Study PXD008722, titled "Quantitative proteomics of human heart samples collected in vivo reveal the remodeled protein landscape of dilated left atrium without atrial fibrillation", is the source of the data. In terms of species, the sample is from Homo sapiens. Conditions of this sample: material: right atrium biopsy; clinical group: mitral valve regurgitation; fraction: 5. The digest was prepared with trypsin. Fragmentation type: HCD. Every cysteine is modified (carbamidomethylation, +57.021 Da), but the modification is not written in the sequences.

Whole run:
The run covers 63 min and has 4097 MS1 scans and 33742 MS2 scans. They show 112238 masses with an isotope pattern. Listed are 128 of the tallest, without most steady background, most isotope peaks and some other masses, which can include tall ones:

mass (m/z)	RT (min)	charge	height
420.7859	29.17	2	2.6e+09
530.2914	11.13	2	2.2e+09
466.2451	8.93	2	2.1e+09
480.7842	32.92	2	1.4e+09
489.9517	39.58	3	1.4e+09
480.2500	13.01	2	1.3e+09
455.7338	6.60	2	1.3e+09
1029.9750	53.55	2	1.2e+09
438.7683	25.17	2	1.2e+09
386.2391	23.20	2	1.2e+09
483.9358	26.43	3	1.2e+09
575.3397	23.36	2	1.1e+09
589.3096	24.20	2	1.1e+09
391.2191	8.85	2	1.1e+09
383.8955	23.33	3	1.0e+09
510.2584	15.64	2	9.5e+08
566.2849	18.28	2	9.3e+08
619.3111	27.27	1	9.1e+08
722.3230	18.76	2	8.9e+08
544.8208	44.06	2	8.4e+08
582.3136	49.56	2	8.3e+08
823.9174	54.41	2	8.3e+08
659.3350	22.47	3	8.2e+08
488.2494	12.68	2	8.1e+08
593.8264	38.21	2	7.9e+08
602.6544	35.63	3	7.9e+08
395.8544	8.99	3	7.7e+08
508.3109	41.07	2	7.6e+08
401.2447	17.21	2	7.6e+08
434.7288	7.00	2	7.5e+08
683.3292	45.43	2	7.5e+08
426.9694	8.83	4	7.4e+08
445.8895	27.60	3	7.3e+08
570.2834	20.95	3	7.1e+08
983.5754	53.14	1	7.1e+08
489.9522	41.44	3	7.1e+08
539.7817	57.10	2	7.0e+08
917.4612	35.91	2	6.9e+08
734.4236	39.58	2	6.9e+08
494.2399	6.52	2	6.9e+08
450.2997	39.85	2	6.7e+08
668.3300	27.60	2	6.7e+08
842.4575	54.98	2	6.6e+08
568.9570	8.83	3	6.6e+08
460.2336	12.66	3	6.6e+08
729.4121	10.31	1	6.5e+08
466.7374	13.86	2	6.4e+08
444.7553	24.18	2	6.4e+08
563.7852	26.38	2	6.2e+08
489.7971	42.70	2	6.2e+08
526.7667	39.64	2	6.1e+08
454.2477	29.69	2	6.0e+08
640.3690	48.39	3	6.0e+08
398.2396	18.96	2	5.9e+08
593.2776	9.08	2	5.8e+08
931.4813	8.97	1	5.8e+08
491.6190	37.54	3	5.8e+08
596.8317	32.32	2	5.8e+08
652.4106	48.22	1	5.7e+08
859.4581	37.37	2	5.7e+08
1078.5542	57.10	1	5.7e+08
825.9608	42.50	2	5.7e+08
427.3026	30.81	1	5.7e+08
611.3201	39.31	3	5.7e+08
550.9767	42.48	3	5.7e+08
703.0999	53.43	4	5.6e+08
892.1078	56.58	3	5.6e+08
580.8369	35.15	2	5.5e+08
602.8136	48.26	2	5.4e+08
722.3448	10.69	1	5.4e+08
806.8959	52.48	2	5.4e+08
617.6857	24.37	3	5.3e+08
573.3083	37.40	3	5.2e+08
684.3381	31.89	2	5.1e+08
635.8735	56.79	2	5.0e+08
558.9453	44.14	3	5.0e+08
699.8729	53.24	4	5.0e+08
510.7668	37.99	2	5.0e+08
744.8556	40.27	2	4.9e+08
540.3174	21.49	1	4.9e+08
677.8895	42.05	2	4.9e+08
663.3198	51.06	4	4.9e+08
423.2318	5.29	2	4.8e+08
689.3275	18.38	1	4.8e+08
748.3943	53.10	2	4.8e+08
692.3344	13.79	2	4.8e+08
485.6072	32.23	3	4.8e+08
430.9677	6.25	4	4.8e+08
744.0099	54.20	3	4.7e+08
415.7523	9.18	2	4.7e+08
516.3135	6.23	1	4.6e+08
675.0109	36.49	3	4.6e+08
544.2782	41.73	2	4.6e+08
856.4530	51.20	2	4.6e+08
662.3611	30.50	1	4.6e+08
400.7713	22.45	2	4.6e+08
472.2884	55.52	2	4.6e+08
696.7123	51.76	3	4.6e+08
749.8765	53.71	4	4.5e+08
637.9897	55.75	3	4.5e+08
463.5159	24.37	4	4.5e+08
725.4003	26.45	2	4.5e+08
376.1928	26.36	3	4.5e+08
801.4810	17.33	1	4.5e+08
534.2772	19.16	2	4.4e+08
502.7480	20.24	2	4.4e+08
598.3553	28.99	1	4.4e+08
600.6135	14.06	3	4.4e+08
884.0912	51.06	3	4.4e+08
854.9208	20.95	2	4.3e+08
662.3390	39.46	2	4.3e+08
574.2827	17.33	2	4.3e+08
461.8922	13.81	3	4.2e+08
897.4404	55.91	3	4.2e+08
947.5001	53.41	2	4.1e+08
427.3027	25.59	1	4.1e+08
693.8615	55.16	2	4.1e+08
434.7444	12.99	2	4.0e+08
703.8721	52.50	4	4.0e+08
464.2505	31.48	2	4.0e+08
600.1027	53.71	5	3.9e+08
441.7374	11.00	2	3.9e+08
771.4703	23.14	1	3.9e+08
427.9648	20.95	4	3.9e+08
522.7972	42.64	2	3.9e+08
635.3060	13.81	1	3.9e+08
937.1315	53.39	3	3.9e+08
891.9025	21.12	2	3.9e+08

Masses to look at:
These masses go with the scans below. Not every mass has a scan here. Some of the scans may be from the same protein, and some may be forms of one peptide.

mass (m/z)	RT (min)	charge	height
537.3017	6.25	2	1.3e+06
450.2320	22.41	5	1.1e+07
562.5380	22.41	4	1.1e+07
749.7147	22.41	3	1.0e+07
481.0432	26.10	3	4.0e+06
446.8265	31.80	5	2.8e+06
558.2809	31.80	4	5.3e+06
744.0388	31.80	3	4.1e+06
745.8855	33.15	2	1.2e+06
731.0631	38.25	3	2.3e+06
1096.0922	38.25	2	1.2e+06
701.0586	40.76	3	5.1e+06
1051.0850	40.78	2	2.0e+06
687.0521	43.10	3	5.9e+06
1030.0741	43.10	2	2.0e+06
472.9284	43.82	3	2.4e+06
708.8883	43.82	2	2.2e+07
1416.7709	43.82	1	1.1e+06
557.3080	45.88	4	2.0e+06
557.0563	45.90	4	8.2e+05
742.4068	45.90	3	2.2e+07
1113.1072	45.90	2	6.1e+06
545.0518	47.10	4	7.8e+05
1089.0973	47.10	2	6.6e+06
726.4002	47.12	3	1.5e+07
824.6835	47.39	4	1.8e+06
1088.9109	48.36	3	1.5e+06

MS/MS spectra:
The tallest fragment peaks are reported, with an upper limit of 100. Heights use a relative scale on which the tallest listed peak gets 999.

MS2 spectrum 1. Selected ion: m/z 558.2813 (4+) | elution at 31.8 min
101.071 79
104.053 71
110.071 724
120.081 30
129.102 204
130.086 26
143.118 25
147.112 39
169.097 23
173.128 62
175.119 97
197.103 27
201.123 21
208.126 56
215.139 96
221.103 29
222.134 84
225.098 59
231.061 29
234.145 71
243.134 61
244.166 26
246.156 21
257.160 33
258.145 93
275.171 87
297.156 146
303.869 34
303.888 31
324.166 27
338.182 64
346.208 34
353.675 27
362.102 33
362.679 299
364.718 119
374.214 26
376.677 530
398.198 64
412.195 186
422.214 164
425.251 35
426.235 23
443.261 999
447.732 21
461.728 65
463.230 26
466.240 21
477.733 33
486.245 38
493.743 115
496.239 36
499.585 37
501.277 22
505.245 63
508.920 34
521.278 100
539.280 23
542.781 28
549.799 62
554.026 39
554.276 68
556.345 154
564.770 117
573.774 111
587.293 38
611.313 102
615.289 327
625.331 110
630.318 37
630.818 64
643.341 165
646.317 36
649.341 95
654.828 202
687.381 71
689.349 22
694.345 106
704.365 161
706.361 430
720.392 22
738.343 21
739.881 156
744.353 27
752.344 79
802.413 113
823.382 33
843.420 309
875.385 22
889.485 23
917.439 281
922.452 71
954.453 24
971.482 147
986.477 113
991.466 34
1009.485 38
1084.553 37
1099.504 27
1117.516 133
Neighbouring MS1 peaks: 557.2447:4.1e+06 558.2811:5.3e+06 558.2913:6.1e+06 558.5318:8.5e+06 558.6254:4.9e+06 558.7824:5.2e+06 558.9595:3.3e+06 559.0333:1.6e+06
Interpreted peaks:
- 175.119: y(1) +R
- 246.156: y(2) +A
- 374.214: y(3) +Q
- 521.278: y(4) +F
- 649.341: y(5) +Q
- 706.361: y(6) +G
- 843.420: y(7) +H
- 422.214: y(7)++
- 971.482: y(8) +Q
- 1084.553: y(9) +L
- 542.781: y(9)++
- 611.313: y(10)++ +H
- 654.828: y(11)++ +S
- 704.365: y(12)++ +V
- 739.881: y(13)++ +A
- 539.280: y(14)+++ +H
- 486.245: b(4)
- 615.289: b(5) +E
- 752.344: b(6) +H
- 376.677: b(6)++
- 823.382: b(7) +A
- 412.195: b(7)++
- 922.452: b(8) +V
- 461.728: b(8)++
- 1009.485: b(9) +S
- 505.245: b(9)++
- 573.774: b(10)++ +H
- 630.318: b(11)++ +L
- 694.345: b(12)++ +Q
- 463.230: b(12)+++
- 508.920: b(13)+++ +H
- 954.453: y(8)-NH3
- 477.733: y(8)-NH3++
- 646.317: y(11)-NH3++
- 991.466: b(9)-H2O
- 496.239: b(9)-H2O++
- 564.770: b(10)-H2O++
- 587.293: a(5)
- 554.026: precursor-NH3++++
- 197.103: internal SH-CO
- 225.098: internal SH
- 258.145: internal AVS
- 324.166: internal VSH
- 338.182: internal SHL
- 466.240: internal SHLQ
- 101.071: imm Q
- 110.071: imm H
- 120.081: imm F
- 554.276: precursor-NH3++++ iso1
Sequences that fit:
1. [Gln->pyro-Glu]-QRAFEHAVSHLQHGQFQAR (prob. 99%)
From: Perilipin-4 (PLIN4, Q96Q06)

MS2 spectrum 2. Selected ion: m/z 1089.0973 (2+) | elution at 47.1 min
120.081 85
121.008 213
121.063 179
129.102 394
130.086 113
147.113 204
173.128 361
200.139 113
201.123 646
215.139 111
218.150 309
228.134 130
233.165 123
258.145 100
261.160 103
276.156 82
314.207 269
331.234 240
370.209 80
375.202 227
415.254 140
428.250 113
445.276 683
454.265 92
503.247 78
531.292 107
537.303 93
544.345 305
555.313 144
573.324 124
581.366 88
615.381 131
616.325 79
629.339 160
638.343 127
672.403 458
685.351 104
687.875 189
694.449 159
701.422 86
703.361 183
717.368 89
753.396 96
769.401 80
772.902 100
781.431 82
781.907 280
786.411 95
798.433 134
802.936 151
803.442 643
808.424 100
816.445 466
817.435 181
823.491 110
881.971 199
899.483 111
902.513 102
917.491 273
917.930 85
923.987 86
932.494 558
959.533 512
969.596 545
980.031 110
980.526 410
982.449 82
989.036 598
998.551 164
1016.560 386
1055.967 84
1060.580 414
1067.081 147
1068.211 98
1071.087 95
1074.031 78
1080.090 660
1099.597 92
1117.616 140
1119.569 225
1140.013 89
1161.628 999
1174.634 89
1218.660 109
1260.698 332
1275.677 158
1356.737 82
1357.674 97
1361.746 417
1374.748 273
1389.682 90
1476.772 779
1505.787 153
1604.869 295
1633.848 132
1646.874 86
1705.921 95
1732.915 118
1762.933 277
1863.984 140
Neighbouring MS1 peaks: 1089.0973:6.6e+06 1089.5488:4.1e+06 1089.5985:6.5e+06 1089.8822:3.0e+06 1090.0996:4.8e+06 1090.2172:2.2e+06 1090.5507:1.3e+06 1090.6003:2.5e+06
Interpreted peaks:
- 147.113: y(1) +K
- 218.150: y(2) +A
- 331.234: y(3) +L
- 445.276: y(4) +N
- 544.345: y(5) +V
- 615.381: y(6) +A
- 672.403: y(7) +G
- 803.442: y(8) +M
- 902.513: y(9) +V
- 959.533: y(10) +G
- 1060.580: y(11) +T
- 1161.628: y(12) +T
- 1260.698: y(13) +V
- 1361.746: y(14) +T
- 1476.772: y(15) +D
- 1604.869: y(16) +K
- 802.936: y(16)++
- 1705.921: y(17) +T
- 1762.933: y(18) +G
- 881.971: y(18)++
- 1863.984: y(19) +T
- 932.494: y(19)++
- 989.036: y(20)++ +L
- 201.123: b(2) +TV
- 314.207: b(3) +L
- 415.254: b(4) +T
- 573.324: b(6) +GT
- 701.422: b(7) +K
- 816.445: b(8) +D
- 917.491: b(9) +T
- 1016.560: b(10) +V
- 1117.616: b(11) +T
- 1218.660: b(12) +T
- 1275.677: b(13) +G
- 638.343: b(13)++
- 1374.748: b(14) +V
- 687.875: b(14)++
- 1505.787: b(15) +M
- 753.396: b(15)++
- 781.907: b(16)++ +G
- 1633.848: b(17) +A
- 1732.915: b(18) +V
- 923.987: b(19)++ +N
- 980.526: b(20)++ +L
- 129.102: y(1)-H2O
- 130.086: y(1)-NH3
- 200.139: y(2)-H2O
- 428.250: y(4)-NH3
- 786.411: y(8)-NH3
- 980.031: y(20)-H2O++
- 454.265: b(5)-H2O
- 555.313: b(6)-H2O
- 798.433: b(8)-H2O
- 899.483: b(9)-H2O
- 998.551: b(10)-H2O
- 1099.597: b(11)-H2O
- 629.339: b(13)-H2O++
- 1356.737: b(14)-H2O
- 772.902: b(16)-H2O++
- 808.424: b(17)-H2O++
- 173.128: a(2)
- 1080.090: precursor-H2O++
- 215.139: internal LT
- 228.134: internal NL
- 258.145: internal TGV
Sequences that fit:
1. TVLTGTKDTVTTGVMGAVNLAK (prob. 99%)
From: Perilipin-4 (PLIN4, Q96Q06)

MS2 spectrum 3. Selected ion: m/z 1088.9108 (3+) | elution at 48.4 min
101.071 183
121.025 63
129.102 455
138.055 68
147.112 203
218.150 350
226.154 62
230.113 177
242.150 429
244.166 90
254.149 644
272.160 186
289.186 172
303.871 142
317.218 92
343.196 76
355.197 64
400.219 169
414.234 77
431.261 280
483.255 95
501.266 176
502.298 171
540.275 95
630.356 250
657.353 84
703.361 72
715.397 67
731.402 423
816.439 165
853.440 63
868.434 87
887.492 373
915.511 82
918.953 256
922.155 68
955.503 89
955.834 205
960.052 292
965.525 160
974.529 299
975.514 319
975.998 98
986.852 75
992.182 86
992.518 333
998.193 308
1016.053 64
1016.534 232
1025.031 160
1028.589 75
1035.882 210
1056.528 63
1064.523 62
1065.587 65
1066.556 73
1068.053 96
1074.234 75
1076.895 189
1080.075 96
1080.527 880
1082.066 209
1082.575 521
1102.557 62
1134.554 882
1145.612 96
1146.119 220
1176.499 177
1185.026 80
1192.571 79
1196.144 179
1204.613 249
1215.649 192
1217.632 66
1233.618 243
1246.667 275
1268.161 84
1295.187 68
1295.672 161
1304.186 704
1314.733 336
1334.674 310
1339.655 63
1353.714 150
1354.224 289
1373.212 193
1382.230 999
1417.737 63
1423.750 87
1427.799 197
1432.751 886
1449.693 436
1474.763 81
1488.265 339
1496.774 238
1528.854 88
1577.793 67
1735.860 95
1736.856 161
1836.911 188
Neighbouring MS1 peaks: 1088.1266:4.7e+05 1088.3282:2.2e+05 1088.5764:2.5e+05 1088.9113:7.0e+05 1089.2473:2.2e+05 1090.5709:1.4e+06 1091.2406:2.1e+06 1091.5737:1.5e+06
Interpreted peaks:
- 147.112: y(1) +K
- 218.150: y(2) +A
- 317.218: y(3) +V
- 431.261: y(4) +N
- 502.298: y(5) +A
- 630.356: y(7) +GA
- 731.402: y(8) +T
- 887.492: y(10) +GV
- 974.529: y(11) +S
- 1134.554: y(12) +C
- 1233.618: y(13) +V
- 1334.674: y(14) +T
- 1449.693: y(15) +D
- 1577.793: y(16) +K
- 1735.860: y(18) +GT
- 868.434: y(18)++
- 1836.911: y(19) +T
- 918.953: y(19)++
- 1025.031: y(21)++ +VL
- 1196.144: y(24)++ +TKI
- 1246.667: y(25)++ +T
- 1304.186: y(26)++ +D
- 1353.714: y(27)++ +V
- 1382.230: y(28)++ +G
- 1432.751: y(29)++ +T
- 1496.774: y(30)++ +Q
- 998.193: y(30)+++
- 1035.882: y(31)+++ +I
- 272.160: b(3) +GTI
- 400.219: b(4) +Q
- 501.266: b(5) +T
- 657.353: b(7) +GV
- 1102.557: b(11)
- 1215.649: b(12) +I
- 1314.733: b(13) +V
- 1427.799: b(14) +L
- 1528.854: b(15) +T
- 965.525: b(19)++
- 1016.053: b(20)++ +T
- 1065.587: b(21)++ +V
- 1145.612: b(22)++ +C
- 1217.632: b(24)++ +SG
- 129.102: y(1)-H2O
- 414.234: y(4)-NH3
- 1016.534: y(21)-NH3++
- 1295.187: y(26)-H2O++
- 1295.672: y(26)-NH3++
- 1423.750: y(29)-H2O++
- 1488.265: y(30)-NH3++
- 254.149: b(3)-H2O
- 483.255: b(5)-H2O
- 540.275: b(6)-H2O
- 1373.212: b(28)-NH3++
- 244.166: a(3)
- 1082.575: precursor-H2O+++
- 230.113: internal QT
- 242.150: internal IQ
- 343.196: internal TIQ
- 101.071: imm Q
- 1146.119: b(22)++ iso1
- 1354.224: y(27)++ iso1
- 1736.856: y(18) iso1
Sequences that fit:
1. GTIQTGVDTTKIVLTGTKDTVCSGVTGAANVAK at M+1 (prob. 99%)
From: Perilipin-4 (PLIN4, Q96Q06)

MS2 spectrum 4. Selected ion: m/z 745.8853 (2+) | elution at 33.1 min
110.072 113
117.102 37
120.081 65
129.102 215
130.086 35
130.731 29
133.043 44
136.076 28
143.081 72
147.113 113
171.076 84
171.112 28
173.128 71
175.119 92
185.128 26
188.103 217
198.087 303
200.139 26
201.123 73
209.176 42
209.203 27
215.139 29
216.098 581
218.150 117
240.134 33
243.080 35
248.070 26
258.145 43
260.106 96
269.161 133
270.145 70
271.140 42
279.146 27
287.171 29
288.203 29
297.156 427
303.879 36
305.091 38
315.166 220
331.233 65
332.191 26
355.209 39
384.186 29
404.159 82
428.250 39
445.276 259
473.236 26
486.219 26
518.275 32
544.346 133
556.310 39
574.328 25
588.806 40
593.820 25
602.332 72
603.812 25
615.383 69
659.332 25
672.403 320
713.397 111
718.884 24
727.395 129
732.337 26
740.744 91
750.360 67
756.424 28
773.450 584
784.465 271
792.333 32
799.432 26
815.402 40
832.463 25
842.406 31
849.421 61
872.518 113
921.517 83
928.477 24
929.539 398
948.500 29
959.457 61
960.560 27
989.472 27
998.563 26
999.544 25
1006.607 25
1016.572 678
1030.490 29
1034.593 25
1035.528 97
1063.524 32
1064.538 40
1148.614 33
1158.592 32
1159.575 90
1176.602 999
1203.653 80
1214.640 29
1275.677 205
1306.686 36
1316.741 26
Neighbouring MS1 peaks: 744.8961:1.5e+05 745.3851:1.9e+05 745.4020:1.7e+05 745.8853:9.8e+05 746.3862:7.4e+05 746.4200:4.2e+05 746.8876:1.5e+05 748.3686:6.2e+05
Interpreted peaks:
- 147.113: y(1) +K
- 218.150: y(2) +A
- 331.233: y(3) +L
- 445.276: y(4) +N
- 544.346: y(5) +V
- 615.383: y(6) +A
- 672.403: y(7) +G
- 773.450: y(8) +T
- 872.518: y(9) +V
- 929.539: y(10) +G
- 1016.572: y(11) +S
- 1176.602: y(12) +C
- 588.806: y(12)++
- 1275.677: y(13) +V
- 216.098: b(2) +NT
- 315.166: b(3) +V
- 129.102: y(1)-H2O
- 130.086: y(1)-NH3
- 200.139: y(2)-H2O
- 201.123: y(2)-NH3
- 428.250: y(4)-NH3
- 756.424: y(8)-NH3
- 998.563: y(11)-H2O
- 999.544: y(11)-NH3
- 1158.592: y(12)-H2O
- 1159.575: y(12)-NH3
- 198.087: b(2)-H2O
- 297.156: b(3)-H2O
- 188.103: a(2)
- 287.171: a(3)
- 171.112: internal AV
- 185.128: internal LA
- 240.134: internal GVT-H2O
- 248.070: internal CS
- 258.145: internal GVT
- 260.106: internal VC
- 305.091: internal CSG
- 404.159: internal VCSG
- 133.043: imm C(cam)
Sequences that fit:
1. NTVCSGVTGAVNLAK (prob. 99%)
From: Perilipin-4 (PLIN4, Q96Q06)

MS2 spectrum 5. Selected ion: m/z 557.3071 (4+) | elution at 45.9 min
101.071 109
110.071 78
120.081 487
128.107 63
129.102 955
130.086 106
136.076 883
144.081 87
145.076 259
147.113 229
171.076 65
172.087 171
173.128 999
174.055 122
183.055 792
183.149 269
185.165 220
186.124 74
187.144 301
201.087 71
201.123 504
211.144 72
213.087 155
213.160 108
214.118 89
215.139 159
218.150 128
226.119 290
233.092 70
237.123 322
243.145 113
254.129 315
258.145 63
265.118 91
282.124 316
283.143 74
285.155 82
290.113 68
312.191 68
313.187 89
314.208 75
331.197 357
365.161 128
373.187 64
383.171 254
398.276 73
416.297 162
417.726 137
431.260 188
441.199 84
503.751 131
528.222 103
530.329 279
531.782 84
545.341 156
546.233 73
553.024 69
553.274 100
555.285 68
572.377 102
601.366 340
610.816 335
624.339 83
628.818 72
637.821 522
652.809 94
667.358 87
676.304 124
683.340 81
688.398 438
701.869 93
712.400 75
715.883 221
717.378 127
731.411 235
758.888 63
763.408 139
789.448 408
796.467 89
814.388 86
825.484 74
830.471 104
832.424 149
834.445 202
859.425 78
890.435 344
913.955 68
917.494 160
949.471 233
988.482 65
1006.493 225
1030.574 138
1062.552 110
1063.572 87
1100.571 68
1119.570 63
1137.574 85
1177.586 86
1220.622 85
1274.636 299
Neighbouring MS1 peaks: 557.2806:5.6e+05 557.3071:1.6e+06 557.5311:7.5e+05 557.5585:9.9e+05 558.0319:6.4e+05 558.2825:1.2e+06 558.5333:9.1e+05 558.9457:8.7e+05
Interpreted peaks:
- 147.113: y(1) +K
- 218.150: y(2) +A
- 431.260: y(4) +NV
- 530.329: y(5) +V
- 601.366: y(6) +A
- 688.398: y(7) +S
- 789.448: y(8) +T
- 201.123: b(2) +TV
- 314.208: b(3) +L
- 917.494: b(9)
- 1030.574: b(10) +I
- 129.102: y(1)-H2O
- 130.086: y(1)-NH3
- 173.128: a(2)
- 258.145: internal GVT
- 285.155: internal AVN
- 313.187: internal VNV
- 136.076: imm Y
Sequences that fit:
1. TVLTGTKDTIYSGVTSAVNVAK at M+1 (prob. 99%)
From: Perilipin-4 (PLIN4, Q96Q06)

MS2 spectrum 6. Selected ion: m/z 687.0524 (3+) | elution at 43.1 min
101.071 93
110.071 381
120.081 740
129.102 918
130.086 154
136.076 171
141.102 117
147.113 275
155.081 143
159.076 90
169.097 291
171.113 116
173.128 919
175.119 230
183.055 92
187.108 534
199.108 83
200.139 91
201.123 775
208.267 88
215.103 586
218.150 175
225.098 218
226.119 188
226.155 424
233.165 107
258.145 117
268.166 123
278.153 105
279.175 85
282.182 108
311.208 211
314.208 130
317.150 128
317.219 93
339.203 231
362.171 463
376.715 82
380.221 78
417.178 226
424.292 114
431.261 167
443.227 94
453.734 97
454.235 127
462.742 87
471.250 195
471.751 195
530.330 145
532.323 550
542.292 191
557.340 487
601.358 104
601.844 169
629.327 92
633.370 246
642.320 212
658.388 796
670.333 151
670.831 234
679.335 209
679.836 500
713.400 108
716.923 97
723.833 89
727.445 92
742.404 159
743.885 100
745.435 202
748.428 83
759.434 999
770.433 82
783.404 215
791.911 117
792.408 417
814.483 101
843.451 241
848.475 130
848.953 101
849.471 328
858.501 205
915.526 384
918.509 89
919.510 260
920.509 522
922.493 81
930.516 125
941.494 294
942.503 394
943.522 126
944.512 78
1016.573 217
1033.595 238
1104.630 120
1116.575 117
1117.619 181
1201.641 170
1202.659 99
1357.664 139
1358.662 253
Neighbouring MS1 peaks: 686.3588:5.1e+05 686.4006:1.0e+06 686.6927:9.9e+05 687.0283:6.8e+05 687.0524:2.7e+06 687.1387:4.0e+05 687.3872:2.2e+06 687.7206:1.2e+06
Interpreted peaks:
- 147.113: y(1) +K
- 218.150: y(2) +A
- 317.219: y(3) +V
- 431.261: y(4) +N
- 530.330: y(5) +V
- 658.388: y(7) +GA
- 759.434: y(8) +T
- 380.221: y(8)++
- 858.501: y(9) +V
- 915.526: y(10) +G
- 1016.573: y(11) +T
- 1117.619: y(12) +T
- 201.123: b(2) +TV
- 314.208: b(3) +L
- 843.451: b(9)
- 1201.641: b(13)
- 129.102: y(1)-H2O
- 130.086: y(1)-NH3
- 200.139: y(2)-H2O
- 742.404: y(8)-NH3
- 173.128: a(2)
- 258.145: internal LSG
Sequences that fit:
1. TVLSGAKDAVTTGVTGAVNVAK (prob. 99%)
From: Perilipin-4 (PLIN4, Q96Q06)

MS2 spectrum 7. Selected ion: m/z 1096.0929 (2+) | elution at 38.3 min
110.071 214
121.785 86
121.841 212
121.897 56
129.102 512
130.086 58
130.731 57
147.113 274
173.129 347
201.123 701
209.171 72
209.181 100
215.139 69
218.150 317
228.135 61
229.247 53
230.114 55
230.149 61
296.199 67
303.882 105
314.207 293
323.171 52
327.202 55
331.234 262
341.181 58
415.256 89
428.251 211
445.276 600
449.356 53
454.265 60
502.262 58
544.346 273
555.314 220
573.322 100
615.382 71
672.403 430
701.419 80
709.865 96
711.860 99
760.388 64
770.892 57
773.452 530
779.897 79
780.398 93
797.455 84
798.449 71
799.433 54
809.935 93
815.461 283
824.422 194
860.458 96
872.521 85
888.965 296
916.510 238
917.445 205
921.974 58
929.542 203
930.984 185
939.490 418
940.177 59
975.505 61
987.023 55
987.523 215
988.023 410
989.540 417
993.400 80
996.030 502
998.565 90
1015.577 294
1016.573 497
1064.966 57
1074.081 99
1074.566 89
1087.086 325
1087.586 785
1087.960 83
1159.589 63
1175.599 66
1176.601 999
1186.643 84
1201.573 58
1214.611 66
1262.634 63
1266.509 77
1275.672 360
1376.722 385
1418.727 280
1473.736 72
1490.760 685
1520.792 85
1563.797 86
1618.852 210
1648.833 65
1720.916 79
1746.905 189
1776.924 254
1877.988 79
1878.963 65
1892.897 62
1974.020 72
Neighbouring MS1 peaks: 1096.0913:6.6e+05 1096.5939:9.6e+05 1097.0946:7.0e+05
Against scan 4, this peptide measures about 700.42 Da heavier. The peaks in common include scan 4's y(6), y(7), y(8), y(9), y(10), y(11), y(12) and y(13). Moved by the same mass: scan 4's b(2) to 916.510 (b(9) here), b(3) to 1015.577 (b(10) here).
Interpreted peaks:
- 147.113: y(1) +K
- 218.150: y(2) +A
- 331.234: y(3) +L
- 445.276: y(4) +N
- 544.346: y(5) +V
- 615.382: y(6) +A
- 672.403: y(7) +G
- 773.452: y(8) +T
- 872.521: y(9) +V
- 929.542: y(10) +G
- 1016.573: y(11) +S
- 1176.601: y(12) +C
- 1275.672: y(13) +V
- 1376.722: y(14) +T
- 1490.760: y(15) +N
- 1618.852: y(16) +K
- 809.935: y(16)++
- 860.458: y(17)++ +T
- 1776.924: y(18) +G
- 888.965: y(18)++
- 1877.988: y(19) +T
- 939.490: y(19)++
- 996.030: y(20)++ +L
- 201.123: b(2) +TV
- 314.207: b(3) +L
- 415.256: b(4) +T
- 573.322: b(6) +GT
- 701.419: b(7) +K
- 815.461: b(8) +N
- 916.510: b(9) +T
- 1015.577: b(10) +V
- 1175.599: b(11) +C
- 1262.634: b(12) +S
- 1418.727: b(14) +GV
- 709.865: b(14)++
- 760.388: b(15)++ +T
- 824.422: b(17)++ +GA
- 1746.905: b(18) +V
- 930.984: b(19)++ +N
- 1974.020: b(20) +L
- 987.523: b(20)++
- 129.102: y(1)-H2O
- 130.086: y(1)-NH3
- 428.251: y(4)-NH3
- 1473.736: y(15)-NH3
- 987.023: y(20)-H2O++
- 296.199: b(3)-H2O
- 454.265: b(5)-H2O
- 555.314: b(6)-H2O
- 797.455: b(8)-H2O
- 779.897: b(16)-H2O++
- 921.974: b(19)-H2O++
- 173.129: a(2)
- 1087.086: precursor-H2O++
- 1087.586: precursor-NH3++
- 215.139: internal LT
- 228.135: internal NL
- 230.114: internal TGA
- 230.149: internal TK
- 327.202: internal VNL
- 780.398: b(16)-H2O++ iso1
- 988.023: b(20)++ iso1
Sequences that fit:
1. TVLTGTKNTVCSGVTGAVNLAK (prob. 99%)
From: Perilipin-4 (PLIN4, Q96Q06)

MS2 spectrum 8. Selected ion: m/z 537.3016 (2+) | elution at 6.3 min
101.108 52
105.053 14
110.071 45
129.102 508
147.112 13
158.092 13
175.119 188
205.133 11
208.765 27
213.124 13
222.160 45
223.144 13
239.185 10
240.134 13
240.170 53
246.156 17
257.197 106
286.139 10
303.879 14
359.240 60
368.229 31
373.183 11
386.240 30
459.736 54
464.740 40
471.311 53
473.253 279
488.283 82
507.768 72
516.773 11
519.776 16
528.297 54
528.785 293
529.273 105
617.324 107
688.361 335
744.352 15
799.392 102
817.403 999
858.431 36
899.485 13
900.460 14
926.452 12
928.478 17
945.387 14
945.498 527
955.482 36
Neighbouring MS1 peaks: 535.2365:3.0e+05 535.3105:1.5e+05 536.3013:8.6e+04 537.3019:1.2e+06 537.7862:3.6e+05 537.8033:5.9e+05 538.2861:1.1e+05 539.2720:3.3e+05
Interpreted peaks:
- 175.119: y(1) +R
- 246.156: y(2) +A
- 359.240: y(3) +L
- 488.283: y(4) +E
- 617.324: y(5) +E
- 688.361: y(6) +A
- 817.403: y(7) +E
- 945.498: y(8) +K
- 473.253: y(8)++
- 257.197: b(2) +KK
- 386.240: b(3) +E
- 899.485: b(8)
- 158.092: y(1)-NH3
- 799.392: y(7)-H2O
- 928.478: y(8)-NH3
- 464.740: y(8)-NH3++
- 239.185: b(2)-H2O
- 240.170: b(2)-NH3
- 368.229: b(3)-H2O
- 101.108: a(1)
- 528.297: precursor-H2O++
- 528.785: precursor-NH3++
Sequences that fit:
1. KKEAEELAR (prob. 99%)
From: STAM-binding protein (STAMBP, O95630)

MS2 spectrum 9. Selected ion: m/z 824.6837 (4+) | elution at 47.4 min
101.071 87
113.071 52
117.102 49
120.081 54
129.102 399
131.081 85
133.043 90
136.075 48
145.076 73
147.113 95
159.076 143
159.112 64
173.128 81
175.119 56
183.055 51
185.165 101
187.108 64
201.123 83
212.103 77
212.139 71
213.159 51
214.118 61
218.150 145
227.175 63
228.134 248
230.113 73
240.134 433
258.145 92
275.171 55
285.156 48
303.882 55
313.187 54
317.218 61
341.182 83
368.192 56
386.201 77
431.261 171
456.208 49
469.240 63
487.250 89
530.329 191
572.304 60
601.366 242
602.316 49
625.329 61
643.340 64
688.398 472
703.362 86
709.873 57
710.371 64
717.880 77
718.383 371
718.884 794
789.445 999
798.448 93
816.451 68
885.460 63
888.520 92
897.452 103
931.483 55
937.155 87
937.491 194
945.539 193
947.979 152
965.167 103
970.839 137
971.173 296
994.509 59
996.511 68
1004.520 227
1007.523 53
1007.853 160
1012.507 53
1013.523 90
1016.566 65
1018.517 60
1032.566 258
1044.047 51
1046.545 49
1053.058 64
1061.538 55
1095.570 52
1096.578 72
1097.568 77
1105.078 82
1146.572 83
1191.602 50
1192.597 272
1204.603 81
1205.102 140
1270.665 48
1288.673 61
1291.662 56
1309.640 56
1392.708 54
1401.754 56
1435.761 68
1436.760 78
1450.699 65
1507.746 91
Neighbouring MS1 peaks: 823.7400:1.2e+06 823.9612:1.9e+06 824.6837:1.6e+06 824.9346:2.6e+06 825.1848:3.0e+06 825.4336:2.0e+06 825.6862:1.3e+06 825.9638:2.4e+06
Interpreted peaks:
- 147.113: y(1) +K
- 218.150: y(2) +A
- 317.218: y(3) +V
- 159.112: y(3)++
- 431.261: y(4) +N
- 530.329: y(5) +V
- 601.366: y(6) +A
- 688.398: y(7) +S
- 789.445: y(8) +T
- 888.520: y(9) +V
- 945.539: y(10) +G
- 1032.566: y(11) +S
- 1192.597: y(12) +C
- 1291.662: y(13) +V
- 1392.708: y(14) +T
- 1507.746: y(15) +D
- 897.452: y(18)++ +GTK
- 947.979: y(19)++ +T
- 1004.520: y(20)++ +L
- 937.155: y(28)+++
- 970.839: y(29)+++ +T
- 1013.523: y(30)+++ +Q
- 1046.545: y(31)+++ +V
- 159.076: b(2) +GT
- 258.145: b(3) +V
- 386.201: b(4) +Q
- 487.250: b(5) +T
- 643.340: b(7) +GV
- 1288.673: b(13)
- 1401.754: b(14) +L
- 1204.603: b(24)++
- 129.102: y(1)-H2O
- 201.123: y(2)-NH3
- 1095.570: y(22)-H2O++
- 240.134: b(3)-H2O
- 368.192: b(4)-H2O
- 469.240: b(5)-H2O
- 625.329: b(7)-H2O
- 1270.665: b(13)-H2O
- 994.509: b(20)-NH3++
- 1044.047: b(21)-NH3++
- 131.081: a(2)
- 185.165: internal VL-CO
- 212.103: internal QT-H2O
- 213.159: internal VL
- 214.118: internal VN
- 228.134: internal VQ
- 230.113: internal QT
- 285.156: internal AVN
- 313.187: internal VNV
- 101.071: imm Q
- 133.043: imm C(cam)
- 937.491: y(28)+++ iso1
- 971.173: y(29)+++ iso1
- 1205.102: b(24)++ iso1
Sequences that fit:
1. GTVQTGVDTTKTVLTGTKDTVCSGVTSAVNVAK (prob. 99%)
From: Perilipin-4 (PLIN4, Q96Q06)

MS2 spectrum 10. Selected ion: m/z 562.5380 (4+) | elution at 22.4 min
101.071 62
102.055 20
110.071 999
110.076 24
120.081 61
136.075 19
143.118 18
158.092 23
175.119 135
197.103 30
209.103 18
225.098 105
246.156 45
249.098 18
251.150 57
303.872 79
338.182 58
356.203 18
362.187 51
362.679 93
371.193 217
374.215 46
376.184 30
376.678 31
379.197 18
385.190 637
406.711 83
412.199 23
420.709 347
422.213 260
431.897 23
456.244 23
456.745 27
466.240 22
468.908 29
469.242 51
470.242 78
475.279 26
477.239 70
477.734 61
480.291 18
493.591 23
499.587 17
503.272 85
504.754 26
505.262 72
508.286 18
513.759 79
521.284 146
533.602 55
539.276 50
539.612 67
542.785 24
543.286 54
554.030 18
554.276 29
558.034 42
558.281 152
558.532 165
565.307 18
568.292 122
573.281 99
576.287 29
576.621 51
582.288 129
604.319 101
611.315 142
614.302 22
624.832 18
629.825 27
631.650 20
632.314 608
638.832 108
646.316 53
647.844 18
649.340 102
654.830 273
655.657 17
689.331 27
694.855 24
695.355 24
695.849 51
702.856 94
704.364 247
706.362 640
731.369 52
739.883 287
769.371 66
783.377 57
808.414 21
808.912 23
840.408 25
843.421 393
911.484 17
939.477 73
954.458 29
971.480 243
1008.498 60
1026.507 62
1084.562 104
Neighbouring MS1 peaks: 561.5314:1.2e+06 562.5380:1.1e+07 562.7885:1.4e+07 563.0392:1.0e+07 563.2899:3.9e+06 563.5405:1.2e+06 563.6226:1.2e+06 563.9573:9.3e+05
Compared with scan 1, this peptide measures about 17.03 Da heavier. Shared peaks include that scan's y(8), y(9), y(9)++, y(10)++, y(11)++, y(12)++, y(13)++ and y(14)+++. Shifted by that mass, divided by the ion's charge: scan 1's b(4) to 503.272, b(5) to 632.314, b(6) to 769.371, b(6)++ to 385.190, b(7) to 840.408.
Interpreted peaks:
- 175.119: y(1) +R
- 246.156: y(2) +A
- 374.215: y(3) +Q
- 521.284: y(4) +F
- 649.340: y(5) +Q
- 706.362: y(6) +G
- 843.421: y(7) +H
- 422.213: y(7)++
- 971.480: y(8) +Q
- 1084.562: y(9) +L
- 542.785: y(9)++
- 611.315: y(10)++ +H
- 654.830: y(11)++ +S
- 704.364: y(12)++ +V
- 739.883: y(13)++ +A
- 493.591: y(13)+++
- 808.414: y(14)++ +H
- 539.276: y(14)+++
- 356.203: b(3) +QRA
- 503.272: b(4) +F
- 632.314: b(5) +E
- 769.371: b(6) +H
- 385.190: b(6)++
- 840.408: b(7) +A
- 420.709: b(7)++
- 939.477: b(8) +V
- 470.242: b(8)++
- 1026.507: b(9) +S
- 513.759: b(9)++
- 582.288: b(10)++ +H
- 638.832: b(11)++ +L
- 702.856: b(12)++ +Q
- 468.908: b(12)+++
- 533.602: b(14)+++ +HG
- 576.287: b(15)+++ +Q
- 158.092: y(1)-NH3
- 689.331: y(6)-NH3
- 954.458: y(8)-NH3
- 477.734: y(8)-NH3++
- 646.316: y(11)-NH3++
- 695.355: y(12)-H2O++
- 695.849: y(12)-NH3++
- 731.369: y(13)-NH3++
- 614.302: b(5)-H2O
- 376.184: b(6)-H2O++
- 376.678: b(6)-NH3++
- 412.199: b(7)-NH3++
- 1008.498: b(9)-H2O
- 504.754: b(9)-H2O++
- 573.281: b(10)-H2O++
- 629.825: b(11)-H2O++
- 101.071: a(1)
- 475.279: a(4)
- 604.319: a(5)
- 911.484: a(8)
- 558.034: precursor-H2O++++
- 558.281: precursor-NH3++++
- 197.103: internal SH-CO
- 209.103: internal HA
- 225.098: internal SH
- 251.150: internal HL
- 338.182: internal SHL
- 466.240: internal SHLQ
- 102.055: imm E
- 110.071: imm H
- 120.081: imm F
- 539.612: y(14)+++ iso1
- 558.532: precursor-NH3++++ iso1
- 576.621: b(15)+++ iso1
- 808.912: y(14)++ iso1
Sequences that fit:
1. QRAFEHAVSHLQHGQFQAR (prob. 90%)
2. RQAFEHAVSHLQHGQFQAR (prob. 10%)
From: Perilipin-4 (PLIN4, Q96Q06)

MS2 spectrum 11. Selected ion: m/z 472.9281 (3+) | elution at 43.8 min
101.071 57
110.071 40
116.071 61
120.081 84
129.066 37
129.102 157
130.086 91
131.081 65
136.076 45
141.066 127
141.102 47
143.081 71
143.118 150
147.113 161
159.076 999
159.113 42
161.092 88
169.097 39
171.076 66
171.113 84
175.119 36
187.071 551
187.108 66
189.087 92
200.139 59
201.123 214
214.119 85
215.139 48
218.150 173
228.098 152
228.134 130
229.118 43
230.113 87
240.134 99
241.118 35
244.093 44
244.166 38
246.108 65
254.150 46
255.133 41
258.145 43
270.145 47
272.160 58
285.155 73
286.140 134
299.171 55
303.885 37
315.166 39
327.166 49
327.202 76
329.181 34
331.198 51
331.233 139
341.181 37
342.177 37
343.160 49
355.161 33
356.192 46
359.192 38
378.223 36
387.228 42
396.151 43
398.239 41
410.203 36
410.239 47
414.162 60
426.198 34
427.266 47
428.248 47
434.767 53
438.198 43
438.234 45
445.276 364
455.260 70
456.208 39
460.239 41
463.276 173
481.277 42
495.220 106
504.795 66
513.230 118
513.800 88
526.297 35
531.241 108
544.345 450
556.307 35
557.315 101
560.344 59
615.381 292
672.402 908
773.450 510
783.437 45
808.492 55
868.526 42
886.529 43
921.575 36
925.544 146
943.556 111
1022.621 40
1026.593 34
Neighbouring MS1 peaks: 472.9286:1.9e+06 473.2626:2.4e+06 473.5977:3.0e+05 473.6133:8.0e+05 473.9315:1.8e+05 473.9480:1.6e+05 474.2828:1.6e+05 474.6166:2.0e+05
Interpreted peaks:
- 147.113: y(1) +K
- 218.150: y(2) +A
- 331.233: y(3) +L
- 445.276: y(4) +N
- 544.345: y(5) +V
- 615.381: y(6) +A
- 672.402: y(7) +G
- 773.450: y(8) +T
- 387.228: y(8)++
- 886.529: y(9) +L
- 943.556: y(10) +G
- 187.071: b(2) +DA
- 286.140: b(3) +V
- 531.241: b(6) +STG
- 129.102: y(1)-H2O
- 130.086: y(1)-NH3
- 200.139: y(2)-H2O
- 201.123: y(2)-NH3
- 427.266: y(4)-H2O
- 428.248: y(4)-NH3
- 378.223: y(8)-H2O++
- 868.526: y(9)-H2O
- 434.767: y(9)-H2O++
- 925.544: y(10)-H2O
- 463.276: y(10)-H2O++
- 1026.593: y(11)-H2O
- 513.800: y(11)-H2O++
- 557.315: y(12)-H2O++
- 355.161: b(4)-H2O
- 456.208: b(5)-H2O
- 513.230: b(6)-H2O
- 159.076: a(2)
- 258.145: a(3)
- 101.071: internal GA-CO
- 129.066: internal GA
- 143.118: internal AV-CO
- 159.113: internal VS-CO
- 161.092: internal ST-CO
- 169.097: internal VS-H2O
- 171.076: internal ST-H2O
- 171.113: internal AV
- 187.108: internal VS
- 189.087: internal ST
- 214.119: internal VN
- 215.139: internal LT
- 228.098: internal STG-H2O
- 228.134: internal NL
- 230.113: internal TGA
- 246.108: internal STG
- 254.150: internal TGL-H2O
- 272.160: internal TGL
- 285.155: internal AVN
- 299.171: internal NLA
- 327.202: internal VNL
- 329.181: internal GLTG
- 342.177: internal GAVN
- 359.192: internal AVST
- 398.239: internal AVNL
Sequences that fit:
1. DAVSTGLTGAVNLAK (prob. 99%)
From: Perilipin-4 (PLIN4, Q96Q06)

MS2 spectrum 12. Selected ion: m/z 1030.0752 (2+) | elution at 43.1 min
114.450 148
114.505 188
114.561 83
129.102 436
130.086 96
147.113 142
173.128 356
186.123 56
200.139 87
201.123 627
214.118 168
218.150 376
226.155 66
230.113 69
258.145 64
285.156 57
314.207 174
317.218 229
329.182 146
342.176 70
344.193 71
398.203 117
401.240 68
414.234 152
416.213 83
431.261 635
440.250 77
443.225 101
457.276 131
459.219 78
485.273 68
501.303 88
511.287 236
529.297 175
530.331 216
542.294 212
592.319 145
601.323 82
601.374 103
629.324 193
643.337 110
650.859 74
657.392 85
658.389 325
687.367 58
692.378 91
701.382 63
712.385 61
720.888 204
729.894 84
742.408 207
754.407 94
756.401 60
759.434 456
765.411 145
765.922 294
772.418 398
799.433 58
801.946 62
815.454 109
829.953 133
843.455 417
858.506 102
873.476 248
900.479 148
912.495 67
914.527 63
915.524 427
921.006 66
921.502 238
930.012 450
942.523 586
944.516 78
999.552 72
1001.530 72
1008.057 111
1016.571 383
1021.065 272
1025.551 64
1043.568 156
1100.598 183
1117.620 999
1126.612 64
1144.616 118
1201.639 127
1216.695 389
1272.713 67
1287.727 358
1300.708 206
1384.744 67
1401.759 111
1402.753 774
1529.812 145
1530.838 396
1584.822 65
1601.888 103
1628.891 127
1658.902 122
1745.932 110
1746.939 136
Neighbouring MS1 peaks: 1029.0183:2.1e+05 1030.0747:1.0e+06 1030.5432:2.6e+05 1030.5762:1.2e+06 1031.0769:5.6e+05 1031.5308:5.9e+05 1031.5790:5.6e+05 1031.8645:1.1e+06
Same neutral mass as scan 6, in a different charge state and at about the same time. Shared peaks include scan 6's y(4), y(5), y(7), y(8), y(9), y(10), y(11) and y(12).
Interpreted peaks:
- 147.113: y(1) +K
- 218.150: y(2) +A
- 317.218: y(3) +V
- 431.261: y(4) +N
- 530.331: y(5) +V
- 658.389: y(7) +GA
- 759.434: y(8) +T
- 858.506: y(9) +V
- 915.524: y(10) +G
- 1016.571: y(11) +T
- 1117.620: y(12) +T
- 1216.695: y(13) +V
- 1287.727: y(14) +A
- 1402.753: y(15) +D
- 1530.838: y(16) +K
- 765.922: y(16)++
- 1601.888: y(17) +A
- 1658.902: y(18) +G
- 829.953: y(18)++
- 1745.932: y(19) +S
- 873.476: y(19)++
- 930.012: y(20)++ +L
- 201.123: b(2) +TV
- 314.207: b(3) +L
- 401.240: b(4) +S
- 529.297: b(6) +GA
- 657.392: b(7) +K
- 772.418: b(8) +D
- 843.455: b(9) +A
- 942.523: b(10) +V
- 1043.568: b(11) +T
- 1144.616: b(12) +T
- 1201.639: b(13) +G
- 601.323: b(13)++
- 1300.708: b(14) +V
- 650.859: b(14)++
- 1401.759: b(15) +T
- 701.382: b(15)++
- 729.894: b(16)++ +G
- 1529.812: b(17) +A
- 765.411: b(17)++
- 1628.891: b(18) +V
- 921.502: b(20)++ +NV
- 129.102: y(1)-H2O
- 130.086: y(1)-NH3
- 200.139: y(2)-H2O
- 414.234: y(4)-NH3
- 742.408: y(8)-NH3
- 999.552: y(11)-NH3
- 1100.598: y(12)-NH3
- 921.006: y(20)-H2O++
- 440.250: b(5)-H2O
- 511.287: b(6)-H2O
- 754.407: b(8)-H2O
- 1025.551: b(11)-H2O
- 1126.612: b(12)-H2O
- 592.319: b(13)-H2O++
- 692.378: b(15)-H2O++
- 720.888: b(16)-H2O++
- 756.401: b(17)-H2O++
- 912.495: b(20)-H2O++
- 173.128: a(2)
- 501.303: a(6)
- 914.527: a(10)
- 1272.713: a(14)
- 1021.065: precursor-H2O++
- 186.123: internal VN-CO
- 214.118: internal VN
- 230.113: internal TGA
- 258.145: internal LSG
- 285.156: internal AVN
- 329.182: internal LSGA
- 342.176: internal GAVN
- 344.193: internal SGAK
- 1746.939: y(19) iso1
Sequences that fit:
1. TVLSGAKDAVTTGVTGAVNVAK (prob. 99%)
From: Perilipin-4 (PLIN4, Q96Q06)

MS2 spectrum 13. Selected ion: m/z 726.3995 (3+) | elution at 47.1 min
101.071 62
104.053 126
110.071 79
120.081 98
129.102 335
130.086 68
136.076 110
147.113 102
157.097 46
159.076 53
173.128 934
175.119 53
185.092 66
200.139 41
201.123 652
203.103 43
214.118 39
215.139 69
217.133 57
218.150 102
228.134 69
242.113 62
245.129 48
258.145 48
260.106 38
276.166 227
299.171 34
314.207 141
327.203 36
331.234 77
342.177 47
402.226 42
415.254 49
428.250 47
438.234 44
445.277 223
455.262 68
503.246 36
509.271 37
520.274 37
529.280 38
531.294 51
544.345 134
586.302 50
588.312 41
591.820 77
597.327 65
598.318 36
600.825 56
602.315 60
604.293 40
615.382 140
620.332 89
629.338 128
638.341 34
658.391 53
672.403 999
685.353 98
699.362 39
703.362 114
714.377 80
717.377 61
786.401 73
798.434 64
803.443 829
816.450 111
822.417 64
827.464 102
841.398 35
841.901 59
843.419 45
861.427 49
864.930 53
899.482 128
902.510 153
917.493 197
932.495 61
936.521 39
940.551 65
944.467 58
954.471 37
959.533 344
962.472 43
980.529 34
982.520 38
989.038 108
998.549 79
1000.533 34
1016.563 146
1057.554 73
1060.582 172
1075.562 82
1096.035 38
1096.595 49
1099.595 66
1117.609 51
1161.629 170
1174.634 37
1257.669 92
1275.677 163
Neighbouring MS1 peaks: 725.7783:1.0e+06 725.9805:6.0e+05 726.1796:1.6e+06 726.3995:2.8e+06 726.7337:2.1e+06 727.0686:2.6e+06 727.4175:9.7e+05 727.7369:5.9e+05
Same neutral mass as scan 2, at another charge and at about the same time. The peaks in common include scan 2's y(7), y(8), y(9), y(10), y(11), y(12), y(19)++ and y(20)++.
Interpreted peaks:
- 147.113: y(1) +K
- 218.150: y(2) +A
- 331.234: y(3) +L
- 445.277: y(4) +N
- 544.345: y(5) +V
- 615.382: y(6) +A
- 672.403: y(7) +G
- 803.443: y(8) +M
- 402.226: y(8)++
- 902.510: y(9) +V
- 959.533: y(10) +G
- 1060.582: y(11) +T
- 1161.629: y(12) +T
- 932.495: y(19)++
- 989.038: y(20)++ +L
- 201.123: b(2) +TV
- 314.207: b(3) +L
- 415.254: b(4) +T
- 816.450: b(8)
- 917.493: b(9) +T
- 1016.563: b(10) +V
- 1117.609: b(11) +T
- 1275.677: b(13) +TG
- 638.341: b(13)++
- 980.529: b(20)++
- 129.102: y(1)-H2O
- 130.086: y(1)-NH3
- 200.139: y(2)-H2O
- 428.250: y(4)-NH3
- 798.434: b(8)-H2O
- 899.482: b(9)-H2O
- 998.549: b(10)-H2O
- 1099.595: b(11)-H2O
- 600.825: b(12)-H2O++
- 1257.669: b(13)-H2O
- 629.338: b(13)-H2O++
- 173.128: a(2)
- 157.097: internal GV
- 159.076: internal TG
- 185.092: internal TT-H2O
- 203.103: internal TT
- 214.118: internal VN
- 215.139: internal LT
- 228.134: internal NL
- 258.145: internal TGV
- 260.106: internal MGA
- 299.171: internal NLA
- 327.203: internal VNL
- 342.177: internal GAVN
- 104.053: imm M
Sequences that fit:
1. TVLTGTKDTVTTGVMGAVNLAK (prob. 99%)
From: Perilipin-4 (PLIN4, Q96Q06)

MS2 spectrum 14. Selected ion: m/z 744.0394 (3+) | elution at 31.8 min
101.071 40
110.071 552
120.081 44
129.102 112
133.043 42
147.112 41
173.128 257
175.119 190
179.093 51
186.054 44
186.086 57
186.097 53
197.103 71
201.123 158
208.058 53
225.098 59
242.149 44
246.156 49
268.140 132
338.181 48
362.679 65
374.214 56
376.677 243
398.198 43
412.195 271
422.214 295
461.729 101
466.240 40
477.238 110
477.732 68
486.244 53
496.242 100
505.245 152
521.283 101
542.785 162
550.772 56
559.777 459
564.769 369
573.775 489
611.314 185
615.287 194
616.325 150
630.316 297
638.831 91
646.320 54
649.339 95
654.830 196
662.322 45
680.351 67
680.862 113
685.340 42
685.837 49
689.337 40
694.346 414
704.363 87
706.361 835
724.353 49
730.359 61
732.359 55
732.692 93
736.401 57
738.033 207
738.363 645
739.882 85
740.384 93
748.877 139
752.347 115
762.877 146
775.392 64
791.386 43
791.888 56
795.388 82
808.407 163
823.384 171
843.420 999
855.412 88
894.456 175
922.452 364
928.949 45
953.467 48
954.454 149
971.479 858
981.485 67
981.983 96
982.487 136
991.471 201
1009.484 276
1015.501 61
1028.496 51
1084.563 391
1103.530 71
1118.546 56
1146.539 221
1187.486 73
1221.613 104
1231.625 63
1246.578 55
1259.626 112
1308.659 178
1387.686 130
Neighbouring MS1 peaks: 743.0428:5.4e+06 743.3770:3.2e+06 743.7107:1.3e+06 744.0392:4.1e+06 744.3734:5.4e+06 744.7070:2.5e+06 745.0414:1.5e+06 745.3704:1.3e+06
The same neutral mass as scan 1, at another charge and at about the same time. Shared peaks include scan 1's y(7)++, y(8), y(9), y(9)++, y(10)++, y(11)++, y(12)++ and y(13)++.
Interpreted peaks:
- 175.119: y(1) +R
- 246.156: y(2) +A
- 374.214: y(3) +Q
- 521.283: y(4) +F
- 649.339: y(5) +Q
- 706.361: y(6) +G
- 843.420: y(7) +H
- 422.214: y(7)++
- 971.479: y(8) +Q
- 1084.563: y(9) +L
- 542.785: y(9)++
- 1221.613: y(10) +H
- 611.314: y(10)++
- 1308.659: y(11) +S
- 654.830: y(11)++
- 704.363: y(12)++ +V
- 739.882: y(13)++ +A
- 808.407: y(14)++ +H
- 981.983: y(17)++ +AFE
- 268.140: b(2) +[Gln->pyro-Glu]-QR
- 486.244: b(4) +AF
- 615.287: b(5) +E
- 752.347: b(6) +H
- 376.677: b(6)++
- 823.384: b(7) +A
- 412.195: b(7)++
- 922.452: b(8) +V
- 461.729: b(8)++
- 1009.484: b(9) +S
- 505.245: b(9)++
- 1146.539: b(10) +H
- 573.775: b(10)++
- 1259.626: b(11) +L
- 630.316: b(11)++
- 1387.686: b(12) +Q
- 694.346: b(12)++
- 762.877: b(13)++ +H
- 791.386: b(14)++ +G
- 855.412: b(15)++ +Q
- 928.949: b(16)++ +F
- 1028.496: b(18)++ +QA
- 689.337: y(6)-NH3
- 954.454: y(8)-NH3
- 477.732: y(8)-NH3++
- 646.320: y(11)-NH3++
- 991.471: b(9)-H2O
- 496.242: b(9)-H2O++
- 564.769: b(10)-H2O++
- 685.340: b(12)-H2O++
- 685.837: b(12)-NH3++
- 724.353: a(6)
- 795.388: a(7)
- 894.456: a(8)
- 981.485: a(9)
- 1118.546: a(10)
- 1231.625: a(11)
- 738.033: precursor-H2O+++
- 738.363: precursor-NH3+++
- 186.086: internal GQ
- 197.103: internal SH-CO
- 225.098: internal SH
- 242.149: internal LQ
- 338.181: internal SHL
- 466.240: internal SHLQ
- 101.071: imm Q
- 110.071: imm H
- 120.081: imm F
- 740.384: y(13)++ iso1
- 791.888: b(14)++ iso1
- 982.487: y(17)++ iso1
Sequences that fit:
1. [Gln->pyro-Glu]-QRAFEHAVSHLQHGQFQAR (prob. 99%)
From: Perilipin-4 (PLIN4, Q96Q06)

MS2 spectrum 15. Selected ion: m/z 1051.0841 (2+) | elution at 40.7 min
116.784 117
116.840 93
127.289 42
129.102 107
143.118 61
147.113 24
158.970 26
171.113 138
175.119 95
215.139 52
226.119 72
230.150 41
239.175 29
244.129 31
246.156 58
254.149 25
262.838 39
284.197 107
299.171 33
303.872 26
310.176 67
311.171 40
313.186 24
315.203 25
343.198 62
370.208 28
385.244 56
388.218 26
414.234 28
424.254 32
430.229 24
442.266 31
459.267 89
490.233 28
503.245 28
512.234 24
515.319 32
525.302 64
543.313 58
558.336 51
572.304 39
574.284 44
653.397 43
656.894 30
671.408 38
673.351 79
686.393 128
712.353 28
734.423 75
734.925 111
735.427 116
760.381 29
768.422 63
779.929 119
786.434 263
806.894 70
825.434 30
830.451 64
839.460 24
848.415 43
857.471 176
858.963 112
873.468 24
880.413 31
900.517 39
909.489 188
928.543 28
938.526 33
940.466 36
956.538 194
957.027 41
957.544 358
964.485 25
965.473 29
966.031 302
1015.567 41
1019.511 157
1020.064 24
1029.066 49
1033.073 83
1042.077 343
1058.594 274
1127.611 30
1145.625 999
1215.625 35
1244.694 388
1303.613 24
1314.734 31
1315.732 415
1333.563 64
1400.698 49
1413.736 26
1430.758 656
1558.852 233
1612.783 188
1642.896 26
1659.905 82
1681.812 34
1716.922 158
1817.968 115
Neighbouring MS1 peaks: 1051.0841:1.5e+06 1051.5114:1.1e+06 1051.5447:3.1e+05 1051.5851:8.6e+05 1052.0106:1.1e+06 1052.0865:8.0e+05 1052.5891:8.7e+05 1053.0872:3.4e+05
Interpreted peaks:
- 175.119: y(1) +R
- 246.156: y(2) +A
- 459.267: y(4) +NV
- 558.336: y(5) +V
- 686.393: y(7) +GA
- 900.517: y(9) +LT
- 957.544: y(10) +G
- 1058.594: y(11) +T
- 1145.625: y(12) +S
- 1244.694: y(13) +V
- 1315.732: y(14) +A
- 1430.758: y(15) +D
- 1558.852: y(16) +K
- 779.929: y(16)++
- 1659.905: y(17) +T
- 830.451: y(17)++
- 1716.922: y(18) +G
- 858.963: y(18)++
- 1817.968: y(19) +T
- 909.489: y(19)++
- 966.031: y(20)++ +L
- 1015.567: y(21)++ +V
- 171.113: b(2) +AV
- 284.197: b(3) +L
- 385.244: b(4) +T
- 442.266: b(5) +G
- 543.313: b(6) +T
- 671.408: b(7) +K
- 786.434: b(8) +D
- 857.471: b(9) +A
- 956.538: b(10) +V
- 1314.734: b(14)
- 1642.896: b(18)
- 1413.736: y(15)-NH3
- 957.027: y(20)-H2O++
- 424.254: b(5)-H2O
- 525.302: b(6)-H2O
- 653.397: b(7)-H2O
- 768.422: b(8)-H2O
- 839.460: b(9)-H2O
- 938.526: b(10)-H2O
- 143.118: a(2)
- 515.319: a(6)
- 928.543: a(10)
- 1042.077: precursor-H2O++
- 215.139: internal LT
- 230.150: internal TK
- 244.129: internal KD
- 313.186: internal VNV
- 343.198: internal LTGA
- 388.218: internal TGTK
- 414.234: internal KDAV
Sequences that fit:
1. AVLTGTKDAVSTGLTGAVNVAR (prob. 99%)
From: Perilipin-4 (PLIN4, Q96Q06)

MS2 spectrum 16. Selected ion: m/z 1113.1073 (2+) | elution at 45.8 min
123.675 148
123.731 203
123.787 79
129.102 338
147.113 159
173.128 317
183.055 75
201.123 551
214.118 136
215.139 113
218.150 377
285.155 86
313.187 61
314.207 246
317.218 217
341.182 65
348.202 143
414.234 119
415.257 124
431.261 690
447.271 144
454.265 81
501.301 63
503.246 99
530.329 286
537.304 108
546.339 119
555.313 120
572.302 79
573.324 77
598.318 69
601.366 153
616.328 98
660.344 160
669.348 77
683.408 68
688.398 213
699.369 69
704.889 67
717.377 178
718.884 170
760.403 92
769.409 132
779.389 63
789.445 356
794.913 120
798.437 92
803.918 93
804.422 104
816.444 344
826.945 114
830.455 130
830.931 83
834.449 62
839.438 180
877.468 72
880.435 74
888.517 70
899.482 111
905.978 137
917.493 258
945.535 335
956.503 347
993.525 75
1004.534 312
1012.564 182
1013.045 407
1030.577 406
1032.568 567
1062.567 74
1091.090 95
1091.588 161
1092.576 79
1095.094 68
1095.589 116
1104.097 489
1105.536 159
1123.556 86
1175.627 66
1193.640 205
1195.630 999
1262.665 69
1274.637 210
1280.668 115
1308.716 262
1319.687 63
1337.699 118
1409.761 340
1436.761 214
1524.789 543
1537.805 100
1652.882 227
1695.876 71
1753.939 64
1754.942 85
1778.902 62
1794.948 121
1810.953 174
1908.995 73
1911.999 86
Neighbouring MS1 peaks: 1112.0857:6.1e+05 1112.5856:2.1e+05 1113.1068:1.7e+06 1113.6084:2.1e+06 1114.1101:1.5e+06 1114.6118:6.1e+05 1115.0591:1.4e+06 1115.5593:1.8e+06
Interpreted peaks:
- 147.113: y(1) +K
- 218.150: y(2) +A
- 317.218: y(3) +V
- 431.261: y(4) +N
- 530.329: y(5) +V
- 601.366: y(6) +A
- 688.398: y(7) +S
- 789.445: y(8) +T
- 888.517: y(9) +V
- 945.535: y(10) +G
- 1032.568: y(11) +S
- 1195.630: y(12) +Y
- 598.318: y(12)++
- 1308.716: y(13) +I
- 1409.761: y(14) +T
- 1524.789: y(15) +D
- 1652.882: y(16) +K
- 826.945: y(16)++
- 1753.939: y(17) +T
- 877.468: y(17)++
- 1810.953: y(18) +G
- 905.978: y(18)++
- 1911.999: y(19) +T
- 956.503: y(19)++
- 1013.045: y(20)++ +L
- 201.123: b(2) +TV
- 314.207: b(3) +L
- 415.257: b(4) +T
- 573.324: b(6) +GT
- 816.444: b(8) +KD
- 917.493: b(9) +T
- 1030.577: b(10) +I
- 1193.640: b(11) +Y
- 1280.668: b(12) +S
- 1337.699: b(13) +G
- 669.348: b(13)++
- 1436.761: b(14) +V
- 718.884: b(14)++
- 1537.805: b(15) +T
- 769.409: b(15)++
- 1695.876: b(17) +SA
- 1794.948: b(18) +V
- 1908.995: b(19) +N
- 1004.534: b(20)++ +V
- 129.102: y(1)-H2O
- 414.234: y(4)-NH3
- 454.265: b(5)-H2O
- 555.313: b(6)-H2O
- 683.408: b(7)-H2O
- 798.437: b(8)-H2O
- 899.482: b(9)-H2O
- 1012.564: b(10)-H2O
- 1175.627: b(11)-H2O
- 1262.665: b(12)-H2O
- 1319.687: b(13)-H2O
- 660.344: b(13)-H2O++
- 760.403: b(15)-H2O++
- 803.918: b(16)-H2O++
- 839.438: b(17)-H2O++
- 173.128: a(2)
- 1104.097: precursor-H2O++
- 214.118: internal VN
- 215.139: internal LT
- 285.155: internal AVN
- 313.187: internal VNV
- 804.422: b(16)-H2O++ iso1
- 1754.942: y(17) iso1
Sequences that fit:
1. TVLTGTKDTIYSGVTSAVNVAK (prob. 99%)
From: Perilipin-4 (PLIN4, Q96Q06)

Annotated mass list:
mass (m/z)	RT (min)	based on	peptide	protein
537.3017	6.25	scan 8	KKEAEELAR	STAMBP
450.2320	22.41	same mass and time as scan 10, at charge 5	QRAFEHAVSHLQHGQFQAR	PLIN4
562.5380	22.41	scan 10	QRAFEHAVSHLQHGQFQAR	PLIN4
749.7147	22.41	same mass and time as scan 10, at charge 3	QRAFEHAVSHLQHGQFQAR	PLIN4
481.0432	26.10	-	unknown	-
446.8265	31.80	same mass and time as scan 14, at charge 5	[Gln->pyro-Glu]-QRAFEHAVSHLQHGQFQAR	PLIN4
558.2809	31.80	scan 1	[Gln->pyro-Glu]-QRAFEHAVSHLQHGQFQAR	PLIN4
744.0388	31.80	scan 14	[Gln->pyro-Glu]-QRAFEHAVSHLQHGQFQAR	PLIN4
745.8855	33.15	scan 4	NTVCSGVTGAVNLAK	PLIN4
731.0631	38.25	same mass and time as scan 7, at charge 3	TVLTGTKNTVCSGVTGAVNLAK	PLIN4
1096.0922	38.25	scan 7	TVLTGTKNTVCSGVTGAVNLAK	PLIN4
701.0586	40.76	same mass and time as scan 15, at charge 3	AVLTGTKDAVSTGLTGAVNVAR	PLIN4
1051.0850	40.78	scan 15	AVLTGTKDAVSTGLTGAVNVAR	PLIN4
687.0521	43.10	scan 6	TVLSGAKDAVTTGVTGAVNVAK	PLIN4
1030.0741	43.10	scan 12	TVLSGAKDAVTTGVTGAVNVAK	PLIN4
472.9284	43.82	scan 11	DAVSTGLTGAVNLAK	PLIN4
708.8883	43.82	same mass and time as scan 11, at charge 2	DAVSTGLTGAVNLAK	PLIN4
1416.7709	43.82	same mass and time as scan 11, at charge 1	DAVSTGLTGAVNLAK	PLIN4
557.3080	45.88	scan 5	TVLTGTKDTIYSGVTSAVNVAK at M+1	PLIN4
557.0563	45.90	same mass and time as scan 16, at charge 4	TVLTGTKDTIYSGVTSAVNVAK	PLIN4
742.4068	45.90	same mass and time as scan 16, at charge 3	TVLTGTKDTIYSGVTSAVNVAK	PLIN4
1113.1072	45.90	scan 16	TVLTGTKDTIYSGVTSAVNVAK	PLIN4
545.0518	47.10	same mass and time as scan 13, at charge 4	TVLTGTKDTVTTGVMGAVNLAK	PLIN4
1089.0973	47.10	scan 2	TVLTGTKDTVTTGVMGAVNLAK	PLIN4
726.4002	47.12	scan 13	TVLTGTKDTVTTGVMGAVNLAK	PLIN4
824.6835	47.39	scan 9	GTVQTGVDTTKTVLTGTKDTVCSGVTSAVNVAK	PLIN4
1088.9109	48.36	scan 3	GTIQTGVDTTKIVLTGTKDTVCSGVTGAANVAK at M+1	PLIN4

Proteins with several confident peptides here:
- Scans 1, 2, 3, 4, 5, 6, 7, 9, 10, 11, 12, 13, 14, 15 and 16: 10 peptides of Perilipin-4 (PLIN4, Q96Q06). These scans cover residues 196-217, 229-250, 361-382, 449-481, 515-547, 625-646, 896-910, 955-976 and 1204-1222 of its 1371 residues.